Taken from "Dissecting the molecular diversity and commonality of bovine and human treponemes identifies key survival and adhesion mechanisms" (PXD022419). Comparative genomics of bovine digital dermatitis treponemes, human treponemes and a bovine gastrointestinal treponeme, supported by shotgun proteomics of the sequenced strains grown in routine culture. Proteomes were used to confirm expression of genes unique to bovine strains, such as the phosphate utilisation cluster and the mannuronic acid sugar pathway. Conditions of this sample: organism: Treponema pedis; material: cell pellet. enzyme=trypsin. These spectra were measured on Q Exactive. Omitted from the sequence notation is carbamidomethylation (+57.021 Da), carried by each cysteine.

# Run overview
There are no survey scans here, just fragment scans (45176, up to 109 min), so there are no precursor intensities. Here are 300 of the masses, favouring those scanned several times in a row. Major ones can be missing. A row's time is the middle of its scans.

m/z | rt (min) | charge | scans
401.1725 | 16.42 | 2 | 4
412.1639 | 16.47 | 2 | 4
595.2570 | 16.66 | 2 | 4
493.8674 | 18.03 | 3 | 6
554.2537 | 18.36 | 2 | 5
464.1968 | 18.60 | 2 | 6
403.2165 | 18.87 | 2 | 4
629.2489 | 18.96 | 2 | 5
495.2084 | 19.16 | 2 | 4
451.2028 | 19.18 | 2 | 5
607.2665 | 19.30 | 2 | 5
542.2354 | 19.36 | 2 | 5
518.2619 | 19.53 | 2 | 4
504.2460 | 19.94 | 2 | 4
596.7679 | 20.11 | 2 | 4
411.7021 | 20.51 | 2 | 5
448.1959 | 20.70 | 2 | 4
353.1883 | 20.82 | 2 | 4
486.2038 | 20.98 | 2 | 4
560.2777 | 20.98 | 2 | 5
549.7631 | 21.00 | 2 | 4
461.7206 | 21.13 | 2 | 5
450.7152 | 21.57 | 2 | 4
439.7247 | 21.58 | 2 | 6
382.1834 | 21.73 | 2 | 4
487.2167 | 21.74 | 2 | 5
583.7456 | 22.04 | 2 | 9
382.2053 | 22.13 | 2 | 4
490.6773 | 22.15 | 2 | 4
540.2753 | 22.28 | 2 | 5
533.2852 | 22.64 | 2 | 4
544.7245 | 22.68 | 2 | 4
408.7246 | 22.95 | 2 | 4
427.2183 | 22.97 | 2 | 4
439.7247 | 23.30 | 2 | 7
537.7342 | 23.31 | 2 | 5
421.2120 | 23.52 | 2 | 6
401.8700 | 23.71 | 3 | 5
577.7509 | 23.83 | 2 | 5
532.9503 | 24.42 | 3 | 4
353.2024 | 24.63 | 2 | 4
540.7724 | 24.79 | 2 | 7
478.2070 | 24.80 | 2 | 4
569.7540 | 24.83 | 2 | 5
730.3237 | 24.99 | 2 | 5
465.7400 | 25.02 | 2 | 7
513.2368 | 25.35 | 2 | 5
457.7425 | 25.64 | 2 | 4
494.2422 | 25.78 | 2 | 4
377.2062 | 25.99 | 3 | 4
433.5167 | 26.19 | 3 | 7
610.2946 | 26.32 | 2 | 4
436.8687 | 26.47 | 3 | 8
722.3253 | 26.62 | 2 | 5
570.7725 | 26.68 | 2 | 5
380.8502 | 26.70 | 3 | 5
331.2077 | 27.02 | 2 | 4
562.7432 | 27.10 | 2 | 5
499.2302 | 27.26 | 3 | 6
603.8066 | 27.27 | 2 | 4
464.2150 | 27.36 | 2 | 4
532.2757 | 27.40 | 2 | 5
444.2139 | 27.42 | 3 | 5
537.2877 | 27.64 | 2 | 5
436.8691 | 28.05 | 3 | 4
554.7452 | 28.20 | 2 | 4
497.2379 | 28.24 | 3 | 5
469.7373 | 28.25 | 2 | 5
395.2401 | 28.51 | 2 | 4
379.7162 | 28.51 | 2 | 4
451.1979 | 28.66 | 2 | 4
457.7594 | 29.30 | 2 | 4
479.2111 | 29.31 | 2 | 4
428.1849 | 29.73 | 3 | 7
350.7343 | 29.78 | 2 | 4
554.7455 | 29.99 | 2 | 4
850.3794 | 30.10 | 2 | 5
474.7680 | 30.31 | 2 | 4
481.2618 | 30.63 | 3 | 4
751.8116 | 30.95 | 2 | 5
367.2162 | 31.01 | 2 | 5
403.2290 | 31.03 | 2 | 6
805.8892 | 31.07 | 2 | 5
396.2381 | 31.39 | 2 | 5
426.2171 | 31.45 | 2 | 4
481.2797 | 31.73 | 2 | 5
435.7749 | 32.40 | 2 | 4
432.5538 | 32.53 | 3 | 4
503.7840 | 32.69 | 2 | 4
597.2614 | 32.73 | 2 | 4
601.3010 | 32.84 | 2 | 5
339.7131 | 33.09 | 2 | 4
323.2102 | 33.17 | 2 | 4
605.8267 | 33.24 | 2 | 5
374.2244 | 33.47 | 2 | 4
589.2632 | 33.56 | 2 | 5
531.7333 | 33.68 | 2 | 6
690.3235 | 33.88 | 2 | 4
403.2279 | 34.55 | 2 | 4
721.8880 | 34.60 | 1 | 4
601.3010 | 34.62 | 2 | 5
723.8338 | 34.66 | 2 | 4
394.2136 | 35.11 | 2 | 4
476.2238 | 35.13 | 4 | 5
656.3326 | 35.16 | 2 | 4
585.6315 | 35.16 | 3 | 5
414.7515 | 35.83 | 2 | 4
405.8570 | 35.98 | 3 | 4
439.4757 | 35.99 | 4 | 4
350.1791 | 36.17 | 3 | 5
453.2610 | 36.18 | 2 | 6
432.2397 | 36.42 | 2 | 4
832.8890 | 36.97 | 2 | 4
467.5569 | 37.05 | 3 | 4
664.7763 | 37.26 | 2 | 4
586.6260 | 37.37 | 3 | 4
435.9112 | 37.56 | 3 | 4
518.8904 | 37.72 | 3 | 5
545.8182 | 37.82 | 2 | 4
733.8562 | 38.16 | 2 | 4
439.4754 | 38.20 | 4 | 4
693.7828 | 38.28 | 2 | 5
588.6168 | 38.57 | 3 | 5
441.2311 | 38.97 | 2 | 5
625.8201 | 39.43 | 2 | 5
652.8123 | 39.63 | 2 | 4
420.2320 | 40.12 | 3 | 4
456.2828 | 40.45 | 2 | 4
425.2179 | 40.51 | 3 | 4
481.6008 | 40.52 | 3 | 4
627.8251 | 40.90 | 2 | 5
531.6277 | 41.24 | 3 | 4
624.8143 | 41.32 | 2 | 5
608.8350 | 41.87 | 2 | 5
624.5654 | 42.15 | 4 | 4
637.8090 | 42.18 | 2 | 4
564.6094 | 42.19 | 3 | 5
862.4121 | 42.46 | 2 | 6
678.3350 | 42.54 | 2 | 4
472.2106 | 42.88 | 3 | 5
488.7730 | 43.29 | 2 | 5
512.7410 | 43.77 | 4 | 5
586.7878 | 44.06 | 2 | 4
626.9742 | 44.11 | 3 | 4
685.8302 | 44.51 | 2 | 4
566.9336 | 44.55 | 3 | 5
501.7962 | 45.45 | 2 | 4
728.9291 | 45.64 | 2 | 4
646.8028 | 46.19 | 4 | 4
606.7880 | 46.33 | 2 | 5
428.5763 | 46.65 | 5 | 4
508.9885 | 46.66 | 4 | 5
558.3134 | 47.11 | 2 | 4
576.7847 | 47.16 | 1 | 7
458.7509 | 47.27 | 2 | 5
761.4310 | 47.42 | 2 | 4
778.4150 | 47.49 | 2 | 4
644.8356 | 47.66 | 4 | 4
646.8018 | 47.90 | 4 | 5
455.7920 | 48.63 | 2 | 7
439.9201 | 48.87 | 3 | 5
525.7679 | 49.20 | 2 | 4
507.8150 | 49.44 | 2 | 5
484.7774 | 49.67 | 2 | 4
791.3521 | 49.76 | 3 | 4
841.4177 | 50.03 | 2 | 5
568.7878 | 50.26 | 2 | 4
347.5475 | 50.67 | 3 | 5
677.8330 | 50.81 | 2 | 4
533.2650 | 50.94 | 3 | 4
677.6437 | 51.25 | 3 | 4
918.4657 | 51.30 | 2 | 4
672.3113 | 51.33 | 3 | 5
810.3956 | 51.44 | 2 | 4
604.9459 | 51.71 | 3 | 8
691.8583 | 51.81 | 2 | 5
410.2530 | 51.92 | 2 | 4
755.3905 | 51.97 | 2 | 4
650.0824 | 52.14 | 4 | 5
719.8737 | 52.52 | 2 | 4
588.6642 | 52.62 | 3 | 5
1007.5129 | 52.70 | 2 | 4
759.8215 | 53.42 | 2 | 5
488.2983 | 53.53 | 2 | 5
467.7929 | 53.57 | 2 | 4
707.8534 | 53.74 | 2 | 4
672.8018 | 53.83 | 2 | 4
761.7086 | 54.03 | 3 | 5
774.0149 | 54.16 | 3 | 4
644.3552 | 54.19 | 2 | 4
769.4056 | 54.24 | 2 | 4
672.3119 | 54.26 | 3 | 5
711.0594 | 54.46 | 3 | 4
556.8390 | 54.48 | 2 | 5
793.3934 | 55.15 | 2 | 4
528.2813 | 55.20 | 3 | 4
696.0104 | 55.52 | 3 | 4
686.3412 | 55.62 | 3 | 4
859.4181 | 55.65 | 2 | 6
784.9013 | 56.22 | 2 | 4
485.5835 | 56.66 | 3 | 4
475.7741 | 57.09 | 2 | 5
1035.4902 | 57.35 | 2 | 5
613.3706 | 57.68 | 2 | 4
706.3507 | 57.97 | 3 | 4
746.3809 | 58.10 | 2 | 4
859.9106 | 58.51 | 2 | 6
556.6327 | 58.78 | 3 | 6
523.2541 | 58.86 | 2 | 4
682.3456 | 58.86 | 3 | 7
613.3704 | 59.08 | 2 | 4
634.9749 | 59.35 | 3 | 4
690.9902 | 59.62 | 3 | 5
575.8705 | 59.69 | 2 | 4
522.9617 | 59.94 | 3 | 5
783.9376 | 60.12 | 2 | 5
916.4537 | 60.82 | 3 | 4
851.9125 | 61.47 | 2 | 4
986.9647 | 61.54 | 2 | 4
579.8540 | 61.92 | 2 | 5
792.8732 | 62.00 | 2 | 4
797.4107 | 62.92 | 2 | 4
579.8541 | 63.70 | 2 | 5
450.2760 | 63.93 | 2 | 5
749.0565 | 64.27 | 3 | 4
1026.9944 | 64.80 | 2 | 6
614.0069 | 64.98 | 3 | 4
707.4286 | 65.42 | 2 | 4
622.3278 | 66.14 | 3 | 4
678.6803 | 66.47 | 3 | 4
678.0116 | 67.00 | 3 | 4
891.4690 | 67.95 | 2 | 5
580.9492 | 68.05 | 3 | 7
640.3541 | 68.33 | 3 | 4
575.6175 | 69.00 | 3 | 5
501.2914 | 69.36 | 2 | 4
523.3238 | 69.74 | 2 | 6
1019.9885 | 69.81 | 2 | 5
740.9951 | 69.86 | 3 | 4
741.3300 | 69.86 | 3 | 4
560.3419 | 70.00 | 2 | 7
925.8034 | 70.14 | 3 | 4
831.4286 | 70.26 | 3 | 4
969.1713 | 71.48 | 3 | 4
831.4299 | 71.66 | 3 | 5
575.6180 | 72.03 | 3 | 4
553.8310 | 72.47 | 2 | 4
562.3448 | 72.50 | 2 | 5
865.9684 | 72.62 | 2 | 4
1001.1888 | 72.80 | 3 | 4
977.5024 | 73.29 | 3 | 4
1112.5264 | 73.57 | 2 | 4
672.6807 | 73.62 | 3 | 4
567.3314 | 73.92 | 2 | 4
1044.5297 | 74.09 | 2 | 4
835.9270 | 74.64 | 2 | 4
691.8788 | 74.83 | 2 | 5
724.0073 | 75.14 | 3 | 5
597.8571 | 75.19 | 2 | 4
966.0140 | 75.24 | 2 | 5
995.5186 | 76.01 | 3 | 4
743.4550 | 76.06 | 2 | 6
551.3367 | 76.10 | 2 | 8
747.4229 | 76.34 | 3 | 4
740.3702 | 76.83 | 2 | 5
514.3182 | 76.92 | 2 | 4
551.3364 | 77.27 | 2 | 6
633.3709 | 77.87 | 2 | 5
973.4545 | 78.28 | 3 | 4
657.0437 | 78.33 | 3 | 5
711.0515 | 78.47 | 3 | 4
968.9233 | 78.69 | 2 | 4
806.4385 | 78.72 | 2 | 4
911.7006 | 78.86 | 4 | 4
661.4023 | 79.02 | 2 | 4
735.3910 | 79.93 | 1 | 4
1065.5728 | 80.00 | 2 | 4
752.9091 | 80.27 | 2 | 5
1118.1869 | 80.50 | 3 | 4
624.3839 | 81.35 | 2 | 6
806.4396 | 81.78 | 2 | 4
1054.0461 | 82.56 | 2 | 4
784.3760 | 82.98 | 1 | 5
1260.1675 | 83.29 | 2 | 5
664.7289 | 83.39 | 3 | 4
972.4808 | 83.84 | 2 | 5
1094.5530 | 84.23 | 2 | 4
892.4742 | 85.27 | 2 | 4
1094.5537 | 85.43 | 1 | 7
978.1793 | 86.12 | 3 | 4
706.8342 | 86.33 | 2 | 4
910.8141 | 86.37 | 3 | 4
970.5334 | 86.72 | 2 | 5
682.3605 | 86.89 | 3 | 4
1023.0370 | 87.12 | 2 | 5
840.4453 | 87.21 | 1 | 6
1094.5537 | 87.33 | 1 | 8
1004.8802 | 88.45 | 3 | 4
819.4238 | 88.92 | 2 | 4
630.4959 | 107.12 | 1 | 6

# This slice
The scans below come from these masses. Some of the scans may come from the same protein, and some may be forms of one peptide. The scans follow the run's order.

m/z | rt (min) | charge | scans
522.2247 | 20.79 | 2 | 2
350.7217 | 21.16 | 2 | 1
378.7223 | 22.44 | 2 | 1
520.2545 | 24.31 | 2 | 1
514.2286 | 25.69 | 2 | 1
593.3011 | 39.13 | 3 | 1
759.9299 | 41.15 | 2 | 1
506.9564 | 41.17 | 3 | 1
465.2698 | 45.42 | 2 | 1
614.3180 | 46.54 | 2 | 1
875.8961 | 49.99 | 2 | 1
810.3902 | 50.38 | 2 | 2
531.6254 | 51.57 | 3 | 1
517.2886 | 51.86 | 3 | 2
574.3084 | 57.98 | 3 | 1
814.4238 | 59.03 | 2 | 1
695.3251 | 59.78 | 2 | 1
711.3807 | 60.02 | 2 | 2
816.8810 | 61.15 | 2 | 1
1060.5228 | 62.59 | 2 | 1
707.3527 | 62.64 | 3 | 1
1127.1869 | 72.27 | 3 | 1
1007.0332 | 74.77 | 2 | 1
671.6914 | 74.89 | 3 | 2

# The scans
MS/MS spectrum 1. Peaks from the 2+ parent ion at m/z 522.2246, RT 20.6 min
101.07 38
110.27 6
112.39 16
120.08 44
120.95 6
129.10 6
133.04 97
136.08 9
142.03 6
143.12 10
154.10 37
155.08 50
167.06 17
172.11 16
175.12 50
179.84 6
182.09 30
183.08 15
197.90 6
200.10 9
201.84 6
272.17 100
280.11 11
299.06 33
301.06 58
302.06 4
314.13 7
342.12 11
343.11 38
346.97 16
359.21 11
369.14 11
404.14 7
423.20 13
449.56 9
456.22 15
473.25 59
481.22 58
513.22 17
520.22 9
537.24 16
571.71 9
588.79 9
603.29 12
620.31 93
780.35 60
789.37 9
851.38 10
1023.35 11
Call: QACFNTM(ox)R (secure, 99%)
Protein: Small ribosomal subunit protein uS3 (rpsC, S5ZXC2, Treponema pedis)
Peak annotations:
- 175.12: y1
- 423.20: y3
- 537.24: y4
- 200.10: b2
- 359.21: y3-CH4SO
- 473.25: y4-CH4SO
- 520.22: y4-NH3
- 620.31: y5-CH4SO
- 780.35: y6-CH4SO
- 182.09: b2-H2O
- 183.08: b2-NH3
- 342.12: b3-H2O
- 343.11: b3-NH3
- 101.07: a1
- 172.11: a2
- 513.22: parent-H2O^2+
- 120.08: Imm-F
- 133.04: Imm-C(cam)

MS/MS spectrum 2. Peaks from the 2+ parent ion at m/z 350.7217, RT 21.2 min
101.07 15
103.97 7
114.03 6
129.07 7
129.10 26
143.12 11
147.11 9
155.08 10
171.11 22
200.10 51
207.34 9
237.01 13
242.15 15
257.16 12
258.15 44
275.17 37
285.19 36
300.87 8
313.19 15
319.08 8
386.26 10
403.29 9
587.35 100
Call: IGAAIQK (probable, 95%)
Protein: Small ribosomal subunit protein uS3 (rpsC, S5ZXC2, Treponema pedis)
Peak annotations:
- 147.11: y1
- 275.17: y2
- 587.35: y6
- 171.11: b2
- 242.15: b3
- 313.19: b4
- 129.10: y1-H2O
- 257.16: y2-H2O
- 258.15: y2-NH3
- 143.12: a2
- 285.19: a4
- 129.07: int(GA)
- 200.10: int(GAA)
- 101.07: Imm-Q

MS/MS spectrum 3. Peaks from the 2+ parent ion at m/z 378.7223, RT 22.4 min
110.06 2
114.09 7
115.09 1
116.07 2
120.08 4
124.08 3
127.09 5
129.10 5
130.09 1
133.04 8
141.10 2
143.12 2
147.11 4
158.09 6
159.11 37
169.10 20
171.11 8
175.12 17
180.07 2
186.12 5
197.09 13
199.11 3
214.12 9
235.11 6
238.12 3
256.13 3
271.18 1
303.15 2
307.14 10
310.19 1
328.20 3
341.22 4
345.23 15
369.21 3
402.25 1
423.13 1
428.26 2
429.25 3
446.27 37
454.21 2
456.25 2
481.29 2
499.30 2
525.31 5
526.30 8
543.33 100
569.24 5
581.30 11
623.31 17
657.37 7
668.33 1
Call: VNPTGLR (secure, 99%)
Protein: Small ribosomal subunit protein uS3 (rpsC, S5ZXC2, Treponema pedis)
Peak annotations:
- 175.12: y1
- 345.23: y3
- 446.27: y4
- 543.33: y5
- 657.37: y6
- 214.12: b2
- 158.09: y1-NH3
- 271.18: y2-NH3
- 328.20: y3-NH3
- 428.26: y4-H2O
- 429.25: y4-NH3
- 525.31: y5-H2O
- 197.09: b2-NH3
- 186.12: a2
- 143.12: int(GL-CO)
- 171.11: int(GL)
- 199.11: int(PT)
- 238.12: int(PTG-H2O)
- 256.13: int(PTG)
- 369.21: int(PTGL)

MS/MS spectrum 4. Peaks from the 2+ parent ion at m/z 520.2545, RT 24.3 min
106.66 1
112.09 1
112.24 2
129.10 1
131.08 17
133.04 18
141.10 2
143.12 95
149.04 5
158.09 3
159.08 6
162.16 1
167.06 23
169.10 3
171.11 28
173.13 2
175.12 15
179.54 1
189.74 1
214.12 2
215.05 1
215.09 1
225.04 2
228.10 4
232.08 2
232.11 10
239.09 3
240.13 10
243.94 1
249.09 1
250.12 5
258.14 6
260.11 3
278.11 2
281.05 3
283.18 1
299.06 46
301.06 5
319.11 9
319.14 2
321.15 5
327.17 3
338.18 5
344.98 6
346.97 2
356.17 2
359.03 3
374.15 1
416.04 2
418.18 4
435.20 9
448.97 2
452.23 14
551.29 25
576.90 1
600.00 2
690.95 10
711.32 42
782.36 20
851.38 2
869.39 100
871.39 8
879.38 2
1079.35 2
Call: AVSACVNYR (secure, 99%)
Protein: Iron-containing alcohol dehydrogenase (TPE_1963, S5ZP92, Treponema pedis)
Peak annotations:
- 175.12: y1
- 338.18: y2
- 452.23: y3
- 551.29: y4
- 711.32: y5
- 356.17: y5^2+
- 782.36: y6
- 869.39: y7
- 435.20: y7^2+
- 171.11: b2
- 258.14: b3
- 158.09: y1-NH3
- 321.15: y2-NH3
- 851.38: y7-H2O
- 240.13: b3-H2O
- 143.12: a2
- 131.08: int(SA-CO)
- 159.08: int(SA)
- 214.12: int(VN)
- 232.08: int(AC)
- 232.11: int(CV-CO)
- 250.12: int(NY-CO)
- 260.11: int(CV)
- 278.11: int(NY)
- 319.11: int(SAC)
- 374.15: int(CVN)
- 418.18: int(VSAC)
- 112.09: Imm-R-NH3
- 133.04: Imm-C(cam)

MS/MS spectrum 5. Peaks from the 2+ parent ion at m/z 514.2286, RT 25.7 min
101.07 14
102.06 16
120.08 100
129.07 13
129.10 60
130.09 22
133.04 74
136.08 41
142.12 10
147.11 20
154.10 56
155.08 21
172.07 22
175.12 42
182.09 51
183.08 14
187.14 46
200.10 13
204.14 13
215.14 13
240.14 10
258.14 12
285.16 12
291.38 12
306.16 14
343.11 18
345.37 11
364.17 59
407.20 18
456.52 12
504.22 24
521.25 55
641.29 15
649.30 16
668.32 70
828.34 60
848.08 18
Relative to scan 1, the neutral mass is about 15.99 Da lighter. Recurring here: that scan's b2 and y1. Shifted by that mass: that scan's y3 to 407.20, y4 to 521.25.
Call: QACFNTMR (secure, 99%)
Protein: Small ribosomal subunit protein uS3 (rpsC, S5ZXC2, Treponema pedis)
Peak annotations:
- 175.12: y1
- 306.16: y2
- 407.20: y3
- 521.25: y4
- 668.32: y5
- 828.34: y6
- 200.10: b2
- 504.22: y4-NH3
- 182.09: b2-H2O
- 183.08: b2-NH3
- 343.11: b3-NH3
- 101.07: a1
- 120.08: Imm-F
- 133.04: Imm-C(cam)

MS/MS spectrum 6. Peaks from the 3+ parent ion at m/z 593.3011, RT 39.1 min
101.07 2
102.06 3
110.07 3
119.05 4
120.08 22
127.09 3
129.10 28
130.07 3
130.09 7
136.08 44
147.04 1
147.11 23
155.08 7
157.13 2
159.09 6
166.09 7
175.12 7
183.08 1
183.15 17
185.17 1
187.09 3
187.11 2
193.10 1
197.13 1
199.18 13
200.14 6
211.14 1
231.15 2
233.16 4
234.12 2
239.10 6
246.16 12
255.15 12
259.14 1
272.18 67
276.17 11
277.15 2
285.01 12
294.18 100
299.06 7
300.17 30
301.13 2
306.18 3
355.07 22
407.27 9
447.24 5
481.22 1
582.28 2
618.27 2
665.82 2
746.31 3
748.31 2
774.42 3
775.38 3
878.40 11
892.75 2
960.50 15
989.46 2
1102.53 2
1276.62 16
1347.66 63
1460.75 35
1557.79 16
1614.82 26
Call: YGPIAIRD(me)PENYEAR (uncertain, 45%) / YGPIAIR(me)DPENYEAR (uncertain, 40%)
The site of the modification is ambiguous.
Protein: Iron-containing alcohol dehydrogenase (TPE_1963, S5ZP92, Treponema pedis)
Peak annotations (top candidate):
- 175.12: y1
- 246.16: y2
- 878.40: y7
- 582.28: y9^2+
- 1276.62: y10
- 1347.66: y11
- 1460.75: y12
- 1557.79: y13
- 1614.82: y14
- 665.82: y11-NH3^2+
- 193.10: a2
- 102.06: Imm-E
- 136.08: Imm-Y

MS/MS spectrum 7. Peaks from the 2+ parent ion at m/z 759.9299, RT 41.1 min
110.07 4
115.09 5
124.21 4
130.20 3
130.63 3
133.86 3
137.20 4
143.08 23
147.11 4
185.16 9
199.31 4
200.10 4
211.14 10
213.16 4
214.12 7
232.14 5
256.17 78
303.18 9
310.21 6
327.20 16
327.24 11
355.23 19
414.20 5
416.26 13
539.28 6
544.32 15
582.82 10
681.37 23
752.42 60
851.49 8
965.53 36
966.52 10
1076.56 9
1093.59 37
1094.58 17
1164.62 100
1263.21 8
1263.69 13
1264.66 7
Call: AALVAQNVAHQLAGR (secure, 99%)
Protein: Small ribosomal subunit protein uS3 (rpsC, S5ZXC2, Treponema pedis)
Peak annotations:
- 232.14: y2
- 303.18: y3
- 416.26: y4
- 544.32: y5
- 681.37: y6
- 752.42: y7
- 851.49: y8
- 965.53: y9
- 1093.59: y10
- 1164.62: y11
- 582.82: y11^2+
- 1263.69: y12
- 143.08: b2
- 256.17: b3
- 355.23: b4
- 1076.56: y10-NH3
- 115.09: a2
- 327.24: a4
- 185.16: int(LV-CO)
- 200.10: int(AQ)
- 213.16: int(LV)
- 214.12: int(NV)
- 110.07: Imm-H

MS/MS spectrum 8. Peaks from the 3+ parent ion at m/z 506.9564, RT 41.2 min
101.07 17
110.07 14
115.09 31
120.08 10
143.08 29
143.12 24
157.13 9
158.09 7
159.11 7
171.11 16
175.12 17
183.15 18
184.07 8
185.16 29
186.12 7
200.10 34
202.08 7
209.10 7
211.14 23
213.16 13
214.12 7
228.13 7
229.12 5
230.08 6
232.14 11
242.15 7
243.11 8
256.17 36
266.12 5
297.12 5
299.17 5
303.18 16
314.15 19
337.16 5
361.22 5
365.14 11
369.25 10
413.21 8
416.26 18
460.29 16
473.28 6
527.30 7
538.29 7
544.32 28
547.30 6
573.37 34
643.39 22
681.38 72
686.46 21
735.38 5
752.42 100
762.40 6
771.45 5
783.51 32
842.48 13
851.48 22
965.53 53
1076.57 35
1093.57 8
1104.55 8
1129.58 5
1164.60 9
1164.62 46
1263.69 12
Same neutral mass as scan 7, in a different charge state and at about the same time. The peaks in common include scan 7's y4, y5, y6, y7, y8, y9, y11 and y12.
Call: AALVAQNVAHQLAGR (secure, 99%)
Protein: Small ribosomal subunit protein uS3 (rpsC, S5ZXC2, Treponema pedis)
Peak annotations:
- 175.12: y1
- 232.14: y2
- 303.18: y3
- 416.26: y4
- 544.32: y5
- 681.38: y6
- 752.42: y7
- 851.48: y8
- 965.53: y9
- 547.30: y10^2+
- 1164.62: y11
- 1263.69: y12
- 143.08: b2
- 256.17: b3
- 158.09: y1-NH3
- 527.30: y5-NH3
- 735.38: y7-NH3
- 1076.57: y10-NH3
- 115.09: a2
- 143.12: int(VA-CO)
- 171.11: int(VA)
- 185.16: int(LV-CO)
- 186.12: int(NV-CO)
- 200.10: int(AQ)
- 209.10: int(AH)
- 213.16: int(LV)
- 214.12: int(NV)
- 242.15: int(QL)
- 243.11: int(QN)
- 266.12: int(HQ)
- 299.17: int(VAQ)
- 314.15: int(AQN)
- 337.16: int(AHQ)
- 413.21: int(VAQN)
- 101.07: Imm-Q
- 110.07: Imm-H
Likely also present: NDPLLVSVR, charge 2, m/z 506.79; its peaks: b2 230.08, y3 361.22, y4 460.29, y5 573.37, y6 686.46, y7 783.51

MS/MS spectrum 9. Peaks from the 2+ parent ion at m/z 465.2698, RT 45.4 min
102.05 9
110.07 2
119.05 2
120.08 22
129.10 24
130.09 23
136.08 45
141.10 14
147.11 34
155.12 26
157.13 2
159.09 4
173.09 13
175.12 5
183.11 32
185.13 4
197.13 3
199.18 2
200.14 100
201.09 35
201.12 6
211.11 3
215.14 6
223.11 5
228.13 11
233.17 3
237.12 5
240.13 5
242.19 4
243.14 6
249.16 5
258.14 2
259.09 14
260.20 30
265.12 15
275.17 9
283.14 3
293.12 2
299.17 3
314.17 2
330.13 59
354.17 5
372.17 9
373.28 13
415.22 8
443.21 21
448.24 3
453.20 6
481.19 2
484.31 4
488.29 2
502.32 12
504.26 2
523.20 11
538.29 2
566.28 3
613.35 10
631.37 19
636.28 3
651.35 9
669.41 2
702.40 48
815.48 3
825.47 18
Call: NLAEEILK (secure, 99%)
Protein: Iron-containing alcohol dehydrogenase (TPE_1963, S5ZP92, Treponema pedis)
Peak annotations:
- 147.11: y1
- 260.20: y2
- 373.28: y3
- 502.32: y4
- 631.37: y5
- 702.40: y6
- 815.48: y7
- 228.13: b2
- 299.17: b3
- 129.10: y1-H2O
- 130.09: y1-NH3
- 242.19: y2-H2O
- 484.31: y4-H2O
- 613.35: y5-H2O
- 211.11: b2-NH3
- 200.14: a2
- 314.17: int(LAE)
- 330.13: int(AEE)
- 354.17: int(EEI-H2O)
- 372.17: int(EEI)
- 443.21: int(LAEE)
- 102.05: Imm-E

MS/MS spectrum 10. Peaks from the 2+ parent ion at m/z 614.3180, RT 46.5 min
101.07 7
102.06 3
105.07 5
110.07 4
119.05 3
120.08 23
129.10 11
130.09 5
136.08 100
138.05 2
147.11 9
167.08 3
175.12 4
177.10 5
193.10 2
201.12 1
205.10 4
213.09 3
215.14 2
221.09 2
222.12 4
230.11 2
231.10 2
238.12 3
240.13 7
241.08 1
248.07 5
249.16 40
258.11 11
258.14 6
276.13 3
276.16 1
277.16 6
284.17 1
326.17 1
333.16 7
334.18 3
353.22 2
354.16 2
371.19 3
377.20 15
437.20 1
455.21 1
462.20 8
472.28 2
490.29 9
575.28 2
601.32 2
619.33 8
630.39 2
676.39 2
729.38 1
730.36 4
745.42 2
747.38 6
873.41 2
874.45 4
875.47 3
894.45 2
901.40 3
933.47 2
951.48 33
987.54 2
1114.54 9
Call: IYGFQELTEK (secure, 99%)
Protein: Iron-containing alcohol dehydrogenase (TPE_1963, S5ZP92, Treponema pedis)
Peak annotations:
- 147.11: y1
- 276.16: y2
- 377.20: y3
- 490.29: y4
- 619.33: y5
- 894.45: y7
- 951.48: y8
- 1114.54: y9
- 277.16: b2
- 334.18: b3
- 129.10: y1-H2O
- 130.09: y1-NH3
- 258.14: y2-H2O
- 472.28: y4-H2O
- 601.32: y5-H2O
- 729.38: y6-H2O
- 730.36: y6-NH3
- 933.47: y8-H2O
- 249.16: a2
- 177.10: int(GF-CO)
- 193.10: int(YG-CO)
- 205.10: int(GF)
- 213.09: int(TE-H2O)
- 215.14: int(LT)
- 221.09: int(YG)
- 230.11: int(QE-CO)
- 231.10: int(TE)
- 258.11: int(QE)
- 276.13: int(FQ)
- 333.16: int(GFQ)
- 371.19: int(QEL)
- 462.20: int(GFQE)
- 101.07: Imm-Q
- 102.06: Imm-E
- 120.08: Imm-F
- 136.08: Imm-Y

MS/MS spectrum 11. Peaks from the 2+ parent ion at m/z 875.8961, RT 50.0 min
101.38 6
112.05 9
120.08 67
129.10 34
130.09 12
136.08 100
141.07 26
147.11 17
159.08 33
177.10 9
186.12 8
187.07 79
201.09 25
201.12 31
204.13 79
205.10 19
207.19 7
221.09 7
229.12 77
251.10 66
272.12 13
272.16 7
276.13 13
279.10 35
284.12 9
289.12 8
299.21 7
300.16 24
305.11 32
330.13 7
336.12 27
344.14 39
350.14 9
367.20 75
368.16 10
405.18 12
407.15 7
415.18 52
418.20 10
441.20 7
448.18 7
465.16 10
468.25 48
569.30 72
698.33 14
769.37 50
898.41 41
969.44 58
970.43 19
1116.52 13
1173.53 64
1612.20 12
Call: ADIDYGFAEAETTYGK (secure, 99%)
Protein: Small ribosomal subunit protein uS3 (rpsC, S5ZXC2, Treponema pedis)
Peak annotations:
- 147.11: y1
- 204.13: y2
- 367.20: y3
- 468.25: y4
- 569.30: y5
- 698.33: y6
- 769.37: y7
- 898.41: y8
- 969.44: y9
- 1116.52: y10
- 1173.53: y11
- 187.07: b2
- 300.16: b3
- 415.18: b4
- 129.10: y1-H2O
- 130.09: y1-NH3
- 186.12: y2-H2O
- 441.20: y8-NH3^2+
- 159.08: a2
- 272.16: a3
- 177.10: int(GF-CO)
- 201.09: int(AE)
- 201.12: int(DI-CO)
- 205.10: int(GF)
- 221.09: int(YG)
- 229.12: int(DI)
- 251.10: int(DY-CO)
- 272.12: int(AEA)
- 276.13: int(GFA)
- 279.10: int(DY)
- 330.13: int(EAE)
- 336.12: int(DYG)
- 344.14: int(DID)
- 368.16: int(YGF)
- 120.08: Imm-F
- 136.08: Imm-Y

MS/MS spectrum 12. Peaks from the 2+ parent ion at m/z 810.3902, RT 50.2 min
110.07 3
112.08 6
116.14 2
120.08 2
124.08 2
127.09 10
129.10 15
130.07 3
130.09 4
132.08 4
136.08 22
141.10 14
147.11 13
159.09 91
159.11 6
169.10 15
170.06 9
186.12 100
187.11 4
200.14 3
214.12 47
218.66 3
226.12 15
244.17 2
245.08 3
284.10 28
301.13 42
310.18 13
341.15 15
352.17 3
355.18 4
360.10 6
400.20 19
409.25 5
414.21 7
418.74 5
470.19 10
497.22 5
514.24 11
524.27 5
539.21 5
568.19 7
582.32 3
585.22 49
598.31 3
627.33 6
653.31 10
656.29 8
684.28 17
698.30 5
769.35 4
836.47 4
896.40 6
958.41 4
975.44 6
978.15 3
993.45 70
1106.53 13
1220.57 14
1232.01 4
Call: NVWNLPQDEDVYK (secure, 99%)
Protein: Iron-containing alcohol dehydrogenase (TPE_1963, S5ZP92, Treponema pedis)
Peak annotations:
- 147.11: y1
- 310.18: y2
- 409.25: y3
- 524.27: y4
- 653.31: y5
- 896.40: y7
- 993.45: y8
- 497.22: y8^2+
- 1106.53: y9
- 1220.57: y10
- 214.12: b2
- 400.20: b3
- 514.24: b4
- 627.33: b5
- 129.10: y1-H2O
- 130.09: y1-NH3
- 975.44: y8-H2O
- 186.12: a2
- 226.12: int(PQ)
- 245.08: int(DE)
- 301.13: int(WN)
- 341.15: int(PQD)
- 360.10: int(DED)
- 414.21: int(WNL)
- 470.19: int(PQDE)
- 585.22: int(PQDED)
- 684.28: int(PQDEDV)
- 136.08: Imm-Y
- 159.09: Imm-W

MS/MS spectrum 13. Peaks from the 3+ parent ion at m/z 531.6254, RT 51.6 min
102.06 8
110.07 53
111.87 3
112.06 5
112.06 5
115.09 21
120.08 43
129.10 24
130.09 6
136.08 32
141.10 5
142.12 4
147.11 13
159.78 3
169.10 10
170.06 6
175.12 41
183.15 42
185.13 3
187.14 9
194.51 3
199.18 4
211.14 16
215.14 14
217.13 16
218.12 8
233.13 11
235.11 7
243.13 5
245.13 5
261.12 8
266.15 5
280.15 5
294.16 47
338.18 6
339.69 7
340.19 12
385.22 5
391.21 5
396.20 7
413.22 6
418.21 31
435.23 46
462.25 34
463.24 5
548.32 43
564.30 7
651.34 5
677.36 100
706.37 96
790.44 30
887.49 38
Call: VGHPAPFPIELPYR (secure, 99%)
Protein: Methyltransferase (FUT82_14525, A0AAE6IX92, Treponema phagedenis)
Peak annotations:
- 175.12: y1
- 338.18: y2
- 435.23: y3
- 218.12: y3^2+
- 548.32: y4
- 677.36: y5
- 790.44: y6
- 887.49: y7
- 294.16: b3
- 391.21: b4
- 462.25: b5
- 280.15: b6^2+
- 706.37: b7
- 418.21: y3-NH3
- 266.15: y4-NH3^2+
- 129.10: a2
- 141.10: int(PA-CO)
- 169.10: int(PA)
- 183.15: int(PI-CO)
- 211.14: int(PI)
- 215.14: int(IE-CO)
- 217.13: int(PF-CO)
- 233.13: int(PY-CO)
- 243.13: int(IE)
- 245.13: int(PF)
- 261.12: int(PY)
- 340.19: int(PIE)
- 413.22: int(PAPF)
- 102.06: Imm-E
- 110.07: Imm-H
- 120.08: Imm-F
- 136.08: Imm-Y

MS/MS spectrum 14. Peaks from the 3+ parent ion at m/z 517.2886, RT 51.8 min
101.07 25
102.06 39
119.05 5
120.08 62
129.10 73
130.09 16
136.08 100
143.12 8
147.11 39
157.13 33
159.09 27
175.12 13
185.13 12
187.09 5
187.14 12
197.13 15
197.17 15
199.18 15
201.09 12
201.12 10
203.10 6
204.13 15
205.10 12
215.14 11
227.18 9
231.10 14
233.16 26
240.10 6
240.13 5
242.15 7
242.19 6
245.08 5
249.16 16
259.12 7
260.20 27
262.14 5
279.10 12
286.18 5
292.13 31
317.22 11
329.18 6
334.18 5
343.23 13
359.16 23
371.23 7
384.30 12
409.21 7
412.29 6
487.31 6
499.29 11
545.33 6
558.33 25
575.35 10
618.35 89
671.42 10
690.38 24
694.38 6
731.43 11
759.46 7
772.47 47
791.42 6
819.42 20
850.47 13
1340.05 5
Call: KIGLYDEITEQLK (secure, 99%)
Protein: Iron-containing alcohol dehydrogenase (TPE_1963, S5ZP92, Treponema pedis)
Peak annotations:
- 147.11: y1
- 260.20: y2
- 618.35: y5
- 731.43: y6
- 242.19: b2
- 412.29: b4
- 575.35: b5
- 690.38: b6
- 819.42: b7
- 129.10: y1-H2O
- 130.09: y1-NH3
- 371.23: y3-NH3
- 499.29: y4-H2O
- 558.33: b5-NH3
- 384.30: a4
- 791.42: a7
- 334.18: int(GLY)
- 359.16: int(TEQ)
- 101.07: Imm-Q
- 102.06: Imm-E
- 136.08: Imm-Y

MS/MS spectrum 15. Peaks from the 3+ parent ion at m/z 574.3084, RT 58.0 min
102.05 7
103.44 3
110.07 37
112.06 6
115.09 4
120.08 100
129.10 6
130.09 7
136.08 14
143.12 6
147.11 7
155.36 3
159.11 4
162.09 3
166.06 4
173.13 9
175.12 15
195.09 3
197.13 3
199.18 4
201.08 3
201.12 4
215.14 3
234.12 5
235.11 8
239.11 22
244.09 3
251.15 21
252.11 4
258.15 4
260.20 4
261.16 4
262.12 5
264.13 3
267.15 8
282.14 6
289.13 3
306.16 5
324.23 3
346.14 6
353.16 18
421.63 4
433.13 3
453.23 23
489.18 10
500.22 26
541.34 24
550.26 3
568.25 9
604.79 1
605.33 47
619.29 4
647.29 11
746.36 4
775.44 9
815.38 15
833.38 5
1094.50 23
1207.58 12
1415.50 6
Call: THNFFVSLGIPM(ox)TLK (secure, 99%)
Protein: Iron-containing alcohol dehydrogenase (TPE_1963, S5ZP92, Treponema pedis)
Peak annotations:
- 147.11: y1
- 260.20: y2
- 605.33: y5
- 775.44: y7
- 239.11: b2
- 353.16: b3
- 500.22: b4
- 647.29: b5
- 746.36: b6
- 833.38: b7
- 129.10: y1-H2O
- 130.09: y1-NH3
- 541.34: y5-CH4SO
- 815.38: b7-H2O
- 173.13: int(SL-CO)
- 197.13: int(TL-H2O)
- 201.12: int(SL)
- 215.14: int(TL)
- 234.12: int(NF-CO)
- 252.11: int(HN)
- 258.15: int(SLG)
- 262.12: int(NF)
- 346.14: int(PM(ox)T)
- 110.07: Imm-H
- 120.08: Imm-F

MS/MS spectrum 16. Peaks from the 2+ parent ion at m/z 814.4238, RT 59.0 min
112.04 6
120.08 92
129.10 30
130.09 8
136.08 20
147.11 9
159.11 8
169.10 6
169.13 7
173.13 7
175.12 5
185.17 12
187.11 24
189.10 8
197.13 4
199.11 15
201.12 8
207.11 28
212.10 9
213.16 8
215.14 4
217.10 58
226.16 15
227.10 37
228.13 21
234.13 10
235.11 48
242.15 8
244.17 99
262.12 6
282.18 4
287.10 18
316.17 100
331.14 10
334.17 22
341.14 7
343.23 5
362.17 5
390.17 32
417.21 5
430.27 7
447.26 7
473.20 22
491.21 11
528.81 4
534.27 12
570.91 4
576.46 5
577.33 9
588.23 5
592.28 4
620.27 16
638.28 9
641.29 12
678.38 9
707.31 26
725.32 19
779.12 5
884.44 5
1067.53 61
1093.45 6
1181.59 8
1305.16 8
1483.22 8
Call: FSVLNPEYTFSVPK (secure, 99%)
Protein: Iron-containing alcohol dehydrogenase (TPE_1963, S5ZP92, Treponema pedis)
Peak annotations:
- 147.11: y1
- 244.17: y2
- 343.23: y3
- 430.27: y4
- 577.33: y5
- 678.38: y6
- 1067.53: y9
- 534.27: y9^2+
- 1181.59: y10
- 235.11: b2
- 334.17: b3
- 447.26: b4
- 129.10: y1-H2O
- 130.09: y1-NH3
- 226.16: y2-H2O
- 217.10: b2-H2O
- 316.17: b3-H2O
- 207.11: a2
- 159.11: int(SV-CO)
- 169.10: int(SV-H2O)
- 169.13: int(VP-CO)
- 185.17: int(VL-CO)
- 187.11: int(SV)
- 197.13: int(VP)
- 199.11: int(PE-CO)
- 212.10: int(NP)
- 213.16: int(VL)
- 227.10: int(PE)
- 228.13: int(LN)
- 341.14: int(NPE)
- 390.17: int(PEY)
- 491.21: int(PEYT)
- 638.28: int(PEYTF)
- 725.32: int(PEYTFS)
- 120.08: Imm-F
- 136.08: Imm-Y

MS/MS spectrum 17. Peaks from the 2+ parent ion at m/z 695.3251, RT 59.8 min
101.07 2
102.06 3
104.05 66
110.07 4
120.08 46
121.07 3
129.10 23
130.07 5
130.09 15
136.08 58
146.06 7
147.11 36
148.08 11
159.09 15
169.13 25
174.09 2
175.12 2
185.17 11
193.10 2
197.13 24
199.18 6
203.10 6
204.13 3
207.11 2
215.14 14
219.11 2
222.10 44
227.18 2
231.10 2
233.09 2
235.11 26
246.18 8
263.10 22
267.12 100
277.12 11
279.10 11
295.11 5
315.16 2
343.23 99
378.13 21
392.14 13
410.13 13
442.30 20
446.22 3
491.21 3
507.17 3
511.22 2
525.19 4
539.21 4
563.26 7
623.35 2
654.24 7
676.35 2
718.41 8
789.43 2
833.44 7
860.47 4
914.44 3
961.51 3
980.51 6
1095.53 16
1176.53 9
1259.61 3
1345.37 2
Call: MYDFDFEVPVK (secure, 99%)
Protein: Iron-containing alcohol dehydrogenase (TPE_1963, S5ZP92, Treponema pedis)
Peak annotations:
- 147.11: y1
- 246.18: y2
- 343.23: y3
- 442.30: y4
- 718.41: y6
- 833.44: y7
- 980.51: y8
- 1095.53: y9
- 295.11: b2
- 410.13: b3
- 129.10: y1-H2O
- 130.09: y1-NH3
- 267.12: a2
- 169.13: int(VP-CO)
- 197.13: int(VP)
- 235.11: int(DF-CO)
- 263.10: int(DF)
- 277.12: int(FE)
- 279.10: int(YD)
- 378.13: int(DFD)
- 392.14: int(DFE)
- 491.21: int(DFEV)
- 539.21: int(FDFE)
- 102.06: Imm-E
- 104.05: Imm-M
- 120.08: Imm-F
- 136.08: Imm-Y

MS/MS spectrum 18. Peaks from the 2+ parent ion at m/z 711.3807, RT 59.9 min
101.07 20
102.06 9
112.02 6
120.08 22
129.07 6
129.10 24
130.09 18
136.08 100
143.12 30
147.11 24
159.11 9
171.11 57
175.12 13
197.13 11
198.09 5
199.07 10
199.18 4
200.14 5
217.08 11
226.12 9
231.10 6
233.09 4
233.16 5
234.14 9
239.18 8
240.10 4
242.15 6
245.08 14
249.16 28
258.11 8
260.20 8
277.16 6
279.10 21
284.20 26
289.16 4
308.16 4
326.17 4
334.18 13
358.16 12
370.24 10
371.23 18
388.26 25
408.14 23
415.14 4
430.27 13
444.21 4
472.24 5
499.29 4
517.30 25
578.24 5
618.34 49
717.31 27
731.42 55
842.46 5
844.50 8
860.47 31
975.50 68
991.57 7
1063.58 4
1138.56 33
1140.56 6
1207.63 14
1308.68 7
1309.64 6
Relative to scan 14, the neutral mass is about 128.10 Da lighter. Shared peaks include that scan's y1, y2, y5 and y6. Moved by the same mass: scan 14's b4 to 284.20 (b3 here).
Call: IGLYDEITEQLK (secure, 99%)
Protein: Iron-containing alcohol dehydrogenase (TPE_1963, S5ZP92, Treponema pedis)
Peak annotations:
- 147.11: y1
- 260.20: y2
- 388.26: y3
- 517.30: y4
- 618.34: y5
- 731.42: y6
- 860.47: y7
- 975.50: y8
- 1138.56: y9
- 171.11: b2
- 284.20: b3
- 129.10: y1-H2O
- 130.09: y1-NH3
- 370.24: y3-H2O
- 371.23: y3-NH3
- 499.29: y4-H2O
- 842.46: y7-H2O
- 143.12: a2
- 217.08: int(DE-CO)
- 231.10: int(TE)
- 240.10: int(EQ-H2O)
- 242.15: int(QL)
- 245.08: int(DE)
- 249.16: int(LY-CO)
- 258.11: int(EQ)
- 277.16: int(LY)
- 279.10: int(YD)
- 334.18: int(GLY)
- 358.16: int(DEI)
- 408.14: int(YDE)
- 472.24: int(ITEQ)
- 101.07: Imm-Q
- 102.06: Imm-E
- 136.08: Imm-Y

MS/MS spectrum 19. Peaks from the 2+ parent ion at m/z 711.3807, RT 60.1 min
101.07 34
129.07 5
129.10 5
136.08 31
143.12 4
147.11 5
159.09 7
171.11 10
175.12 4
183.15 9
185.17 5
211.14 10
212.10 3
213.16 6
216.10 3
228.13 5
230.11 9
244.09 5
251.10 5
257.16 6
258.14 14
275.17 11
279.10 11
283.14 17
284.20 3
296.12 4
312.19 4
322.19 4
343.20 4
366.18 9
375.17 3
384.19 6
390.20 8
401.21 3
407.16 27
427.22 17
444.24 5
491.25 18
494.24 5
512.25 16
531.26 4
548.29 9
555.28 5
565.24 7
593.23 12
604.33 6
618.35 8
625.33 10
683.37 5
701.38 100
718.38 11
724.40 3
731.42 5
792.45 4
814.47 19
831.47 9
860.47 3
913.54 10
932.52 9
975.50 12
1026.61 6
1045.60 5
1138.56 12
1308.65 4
Same precursor as scan 18 and at about the same time. The peaks in common include scan 18's b2, b3, y1, y5, y6, y7, y8 and y9.
Call: IGLYDEITEQLK (favoured, 65%) / IGLYDEITELQK (outside chance, 35%)
Two adjacent residues could be the other way round.
Protein: Iron-containing alcohol dehydrogenase (TPE_1963, S5ZP92, Treponema pedis), if the peptide is right
Peak annotations (top candidate):
- 147.11: y1
- 618.35: y5
- 731.42: y6
- 860.47: y7
- 975.50: y8
- 1138.56: y9
- 1308.65: y11
- 171.11: b2
- 284.20: b3
- 129.10: y1-H2O
- 143.12: a2
- 136.08: Imm-Y
Likely also present: YDQWPGQTQIVIPLTDQK, charge 3, m/z 710.70; its peaks: y2 275.17, b2 279.10, y3 390.20, b3 407.16, y4 491.25, b4 593.23, y5 604.33, y6 701.38, y7 814.47, y8 913.54

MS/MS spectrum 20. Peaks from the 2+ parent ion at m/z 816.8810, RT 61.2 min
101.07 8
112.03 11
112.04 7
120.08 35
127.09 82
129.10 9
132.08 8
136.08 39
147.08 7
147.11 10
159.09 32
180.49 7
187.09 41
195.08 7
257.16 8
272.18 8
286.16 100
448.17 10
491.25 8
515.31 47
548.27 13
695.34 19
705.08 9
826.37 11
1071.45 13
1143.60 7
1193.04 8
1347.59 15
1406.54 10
Call: VWLYGGMMFGSEQK (secure, 99%)
Protein: Small ribosomal subunit protein uS3 (rpsC, S5ZXC2, Treponema pedis)
Peak annotations:
- 147.11: y1
- 491.25: y4
- 548.27: y5
- 695.34: y6
- 826.37: y7
- 1071.45: y10
- 1347.59: y12
- 286.16: b2
- 129.10: y1-H2O
- 257.16: y2-H2O
- 101.07: Imm-Q
- 120.08: Imm-F
- 136.08: Imm-Y
- 159.09: Imm-W

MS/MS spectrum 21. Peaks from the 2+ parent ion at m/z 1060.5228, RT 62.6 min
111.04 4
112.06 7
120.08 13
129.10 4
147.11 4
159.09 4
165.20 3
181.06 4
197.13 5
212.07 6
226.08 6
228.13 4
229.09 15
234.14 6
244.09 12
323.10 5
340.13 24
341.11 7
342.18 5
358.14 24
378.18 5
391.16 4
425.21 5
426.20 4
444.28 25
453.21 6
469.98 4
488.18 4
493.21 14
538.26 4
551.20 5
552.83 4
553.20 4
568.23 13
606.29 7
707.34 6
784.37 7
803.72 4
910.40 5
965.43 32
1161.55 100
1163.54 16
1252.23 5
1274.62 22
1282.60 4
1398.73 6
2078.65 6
Call: ENNLDFILPVGGGSTIDCAK (secure, 99%)
Protein: Iron-containing alcohol dehydrogenase (TPE_1963, S5ZP92, Treponema pedis)
Peak annotations:
- 147.11: y1
- 378.18: y3
- 493.21: y4
- 606.29: y5
- 707.34: y6
- 965.43: y10
- 1161.55: y12
- 1274.62: y13
- 244.09: b2
- 358.14: b3
- 129.10: y1-H2O
- 226.08: b2-H2O
- 340.13: b3-H2O
- 341.11: b3-NH3
- 453.21: b4-H2O
- 568.23: b5-H2O
- 197.13: int(PV)
- 228.13: int(NL)
- 229.09: int(NN)
- 342.18: int(NNL)
- 120.08: Imm-F

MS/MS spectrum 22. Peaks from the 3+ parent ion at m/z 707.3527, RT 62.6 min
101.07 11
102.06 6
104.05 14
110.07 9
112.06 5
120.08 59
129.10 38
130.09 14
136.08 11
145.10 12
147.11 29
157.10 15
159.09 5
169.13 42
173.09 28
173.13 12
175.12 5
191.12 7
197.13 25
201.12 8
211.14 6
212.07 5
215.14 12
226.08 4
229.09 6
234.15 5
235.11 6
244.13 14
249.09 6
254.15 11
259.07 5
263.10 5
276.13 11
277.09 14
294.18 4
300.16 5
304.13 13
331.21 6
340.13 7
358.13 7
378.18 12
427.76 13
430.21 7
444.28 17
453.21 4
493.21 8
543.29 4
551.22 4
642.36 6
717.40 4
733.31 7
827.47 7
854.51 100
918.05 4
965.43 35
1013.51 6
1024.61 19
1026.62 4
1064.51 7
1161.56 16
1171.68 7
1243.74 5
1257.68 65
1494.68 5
The same neutral mass as scan 21, at another charge and at about the same time. Shared peaks include scan 21's b3, y1, y3, y4, y10 and y12.
Call: ENNLDFILPVGGGSTIDCAK (probable, 90%)
Protein: Iron-containing alcohol dehydrogenase (TPE_1963, S5ZP92, Treponema pedis)
Peak annotations:
- 147.11: y1
- 378.18: y3
- 493.21: y4
- 965.43: y10
- 1064.51: y11
- 1161.56: y12
- 358.13: b3
- 733.31: b6
- 129.10: y1-H2O
- 130.09: y1-NH3
- 201.12: y2-NH3
- 226.08: b2-H2O
- 340.13: b3-H2O
- 453.21: b4-H2O
- 102.06: a1
- 254.15: int(PVG)
- 120.08: Imm-F

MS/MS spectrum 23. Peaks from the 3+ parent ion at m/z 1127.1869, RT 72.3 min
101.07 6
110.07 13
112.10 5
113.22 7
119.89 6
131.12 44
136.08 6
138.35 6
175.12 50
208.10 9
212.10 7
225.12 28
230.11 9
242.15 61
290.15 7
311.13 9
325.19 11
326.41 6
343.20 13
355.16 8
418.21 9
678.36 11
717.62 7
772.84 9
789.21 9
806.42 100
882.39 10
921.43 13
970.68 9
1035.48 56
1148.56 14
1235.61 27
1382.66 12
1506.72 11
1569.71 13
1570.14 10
Call: IQTAAGTADIMSHTFECYFSLNDGAFLQDR (probable, 90%)
Protein: Iron-containing alcohol dehydrogenase (TPE_1963, S5ZP92, Treponema pedis)
Peak annotations:
- 175.12: y1
- 290.15: y2
- 418.21: y3
- 678.36: y5
- 806.42: y7
- 921.43: y8
- 1035.48: y9
- 1148.56: y10
- 1235.61: y11
- 1382.66: y12
- 1569.71: y28^2+
- 242.15: b2
- 343.20: b3
- 225.12: b2-NH3
- 325.19: b3-H2O
- 212.10: int(QT-H2O)
- 230.11: int(QT)
- 101.07: Imm-Q
- 110.07: Imm-H
- 136.08: Imm-Y

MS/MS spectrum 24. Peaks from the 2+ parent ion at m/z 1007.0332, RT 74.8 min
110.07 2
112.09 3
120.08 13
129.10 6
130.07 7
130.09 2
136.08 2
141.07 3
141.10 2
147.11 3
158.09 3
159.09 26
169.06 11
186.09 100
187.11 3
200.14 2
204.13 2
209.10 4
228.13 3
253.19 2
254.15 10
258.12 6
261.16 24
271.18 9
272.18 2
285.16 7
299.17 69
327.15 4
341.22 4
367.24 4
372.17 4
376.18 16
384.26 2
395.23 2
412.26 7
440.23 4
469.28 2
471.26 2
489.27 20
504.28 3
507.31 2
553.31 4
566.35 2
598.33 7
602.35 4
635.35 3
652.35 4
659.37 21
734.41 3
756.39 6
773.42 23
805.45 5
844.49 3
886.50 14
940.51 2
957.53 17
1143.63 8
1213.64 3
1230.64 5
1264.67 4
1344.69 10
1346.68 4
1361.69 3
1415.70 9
Call: ANLLWANSWAINGLLDGGK (secure, 99%)
Protein: Iron-containing alcohol dehydrogenase (TPE_1963, S5ZP92, Treponema pedis)
Peak annotations:
- 147.11: y1
- 204.13: y2
- 261.16: y3
- 376.18: y4
- 489.27: y5
- 602.35: y6
- 659.37: y7
- 773.42: y8
- 886.50: y9
- 957.53: y10
- 1143.63: y11
- 1230.64: y12
- 1344.69: y13
- 1415.70: y14
- 186.09: b2
- 299.17: b3
- 412.26: b4
- 598.33: b5
- 129.10: y1-H2O
- 130.09: y1-NH3
- 187.11: y2-NH3
- 471.26: y5-H2O
- 756.39: y8-NH3
- 940.51: y10-NH3
- 1213.64: y12-NH3
- 169.06: b2-NH3
- 395.23: b4-NH3
- 652.35: b6-NH3
- 158.09: a2
- 271.18: a3
- 200.14: int(NL-CO)
- 228.13: int(NL)
- 258.12: int(WA)
- 285.16: int(ING)
- 341.22: int(NLL)
- 372.17: int(WAN)
- 159.09: Imm-W

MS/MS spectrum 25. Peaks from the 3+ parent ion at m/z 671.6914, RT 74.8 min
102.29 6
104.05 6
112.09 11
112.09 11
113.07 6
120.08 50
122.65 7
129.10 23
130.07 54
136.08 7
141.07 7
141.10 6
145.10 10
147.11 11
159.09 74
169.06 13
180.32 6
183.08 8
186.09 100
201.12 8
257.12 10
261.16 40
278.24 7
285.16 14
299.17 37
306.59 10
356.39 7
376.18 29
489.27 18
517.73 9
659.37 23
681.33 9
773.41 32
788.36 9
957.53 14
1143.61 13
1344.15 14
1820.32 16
The same neutral mass as scan 24, at another charge and at about the same time. Recurring here: that scan's y1, y3, y4, y5, y7, y8, y10 and y11.
Call: ANLLWANSWAINGLLDGGK (secure, 99%)
Protein: Iron-containing alcohol dehydrogenase (TPE_1963, S5ZP92, Treponema pedis)
Peak annotations:
- 147.11: y1
- 261.16: y3
- 376.18: y4
- 489.27: y5
- 659.37: y7
- 773.41: y8
- 957.53: y10
- 1143.61: y11
- 186.09: b2
- 299.17: b3
- 129.10: y1-H2O
- 169.06: b2-NH3
- 285.16: int(ING)
- 159.09: Imm-W

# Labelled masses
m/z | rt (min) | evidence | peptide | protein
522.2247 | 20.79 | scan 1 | QACFNTM(ox)R | rpsC
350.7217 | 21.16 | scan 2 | IGAAIQK | rpsC
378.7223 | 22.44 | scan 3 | VNPTGLR | rpsC
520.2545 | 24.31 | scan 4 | AVSACVNYR | Iron-containing alcohol dehydrogenase (S5ZP92)
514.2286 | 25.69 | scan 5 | QACFNTMR | rpsC
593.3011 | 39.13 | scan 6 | YGPIAIRD(me)PENYEAR (site uncertain) | Iron-containing alcohol dehydrogenase (S5ZP92)
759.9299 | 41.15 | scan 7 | AALVAQNVAHQLAGR | rpsC
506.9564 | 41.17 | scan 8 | AALVAQNVAHQLAGR | rpsC
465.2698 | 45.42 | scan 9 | NLAEEILK | Iron-containing alcohol dehydrogenase (S5ZP92)
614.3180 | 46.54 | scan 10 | IYGFQELTEK | Iron-containing alcohol dehydrogenase (S5ZP92)
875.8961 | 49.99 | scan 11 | ADIDYGFAEAETTYGK | rpsC
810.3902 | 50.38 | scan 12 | NVWNLPQDEDVYK | Iron-containing alcohol dehydrogenase (S5ZP92)
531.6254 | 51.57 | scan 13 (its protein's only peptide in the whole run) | VGHPAPFPIELPYR | Methyltransferase (A0AAE6IX92) (rests on one peptide)
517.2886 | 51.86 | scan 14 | KIGLYDEITEQLK | Iron-containing alcohol dehydrogenase (S5ZP92)
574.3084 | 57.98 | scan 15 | THNFFVSLGIPM(ox)TLK | Iron-containing alcohol dehydrogenase (S5ZP92)
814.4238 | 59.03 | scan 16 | FSVLNPEYTFSVPK | Iron-containing alcohol dehydrogenase (S5ZP92)
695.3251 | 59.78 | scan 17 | MYDFDFEVPVK | Iron-containing alcohol dehydrogenase (S5ZP92)
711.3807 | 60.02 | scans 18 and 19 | IGLYDEITEQLK | Iron-containing alcohol dehydrogenase (S5ZP92)
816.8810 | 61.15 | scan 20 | VWLYGGMMFGSEQK | rpsC
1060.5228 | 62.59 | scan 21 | ENNLDFILPVGGGSTIDCAK | Iron-containing alcohol dehydrogenase (S5ZP92)
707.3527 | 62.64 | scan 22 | ENNLDFILPVGGGSTIDCAK | Iron-containing alcohol dehydrogenase (S5ZP92)
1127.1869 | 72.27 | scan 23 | IQTAAGTADIMSHTFECYFSLNDGAFLQDR | Iron-containing alcohol dehydrogenase (S5ZP92)
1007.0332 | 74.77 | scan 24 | ANLLWANSWAINGLLDGGK | Iron-containing alcohol dehydrogenase (S5ZP92)
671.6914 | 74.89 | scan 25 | ANLLWANSWAINGLLDGGK | Iron-containing alcohol dehydrogenase (S5ZP92)

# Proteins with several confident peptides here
- Scans 1, 2, 3, 5, 7, 8, 11 and 20: 6 peptides of Small ribosomal subunit protein uS3 (rpsC, S5ZXC2, Treponema pedis). These scans cover residues 5-11, 89-95, 115-129, 138-145, 182-197 and 202-215 of its 239 residues.
- Scans 4, 6, 9, 10, 12, 14, 15, 16, 17, 18, 21, 22, 23, 24 and 25: 13 peptides of Iron-containing alcohol dehydrogenase (TPE_1963, S5ZP92, Treponema pedis). These scans cover residues 5-15, 25-32, 48-60, 90-118, 176-219, 231-264, 315-327, 336-350 and 376-385 of its 395 residues. Scan 19 may belong here too.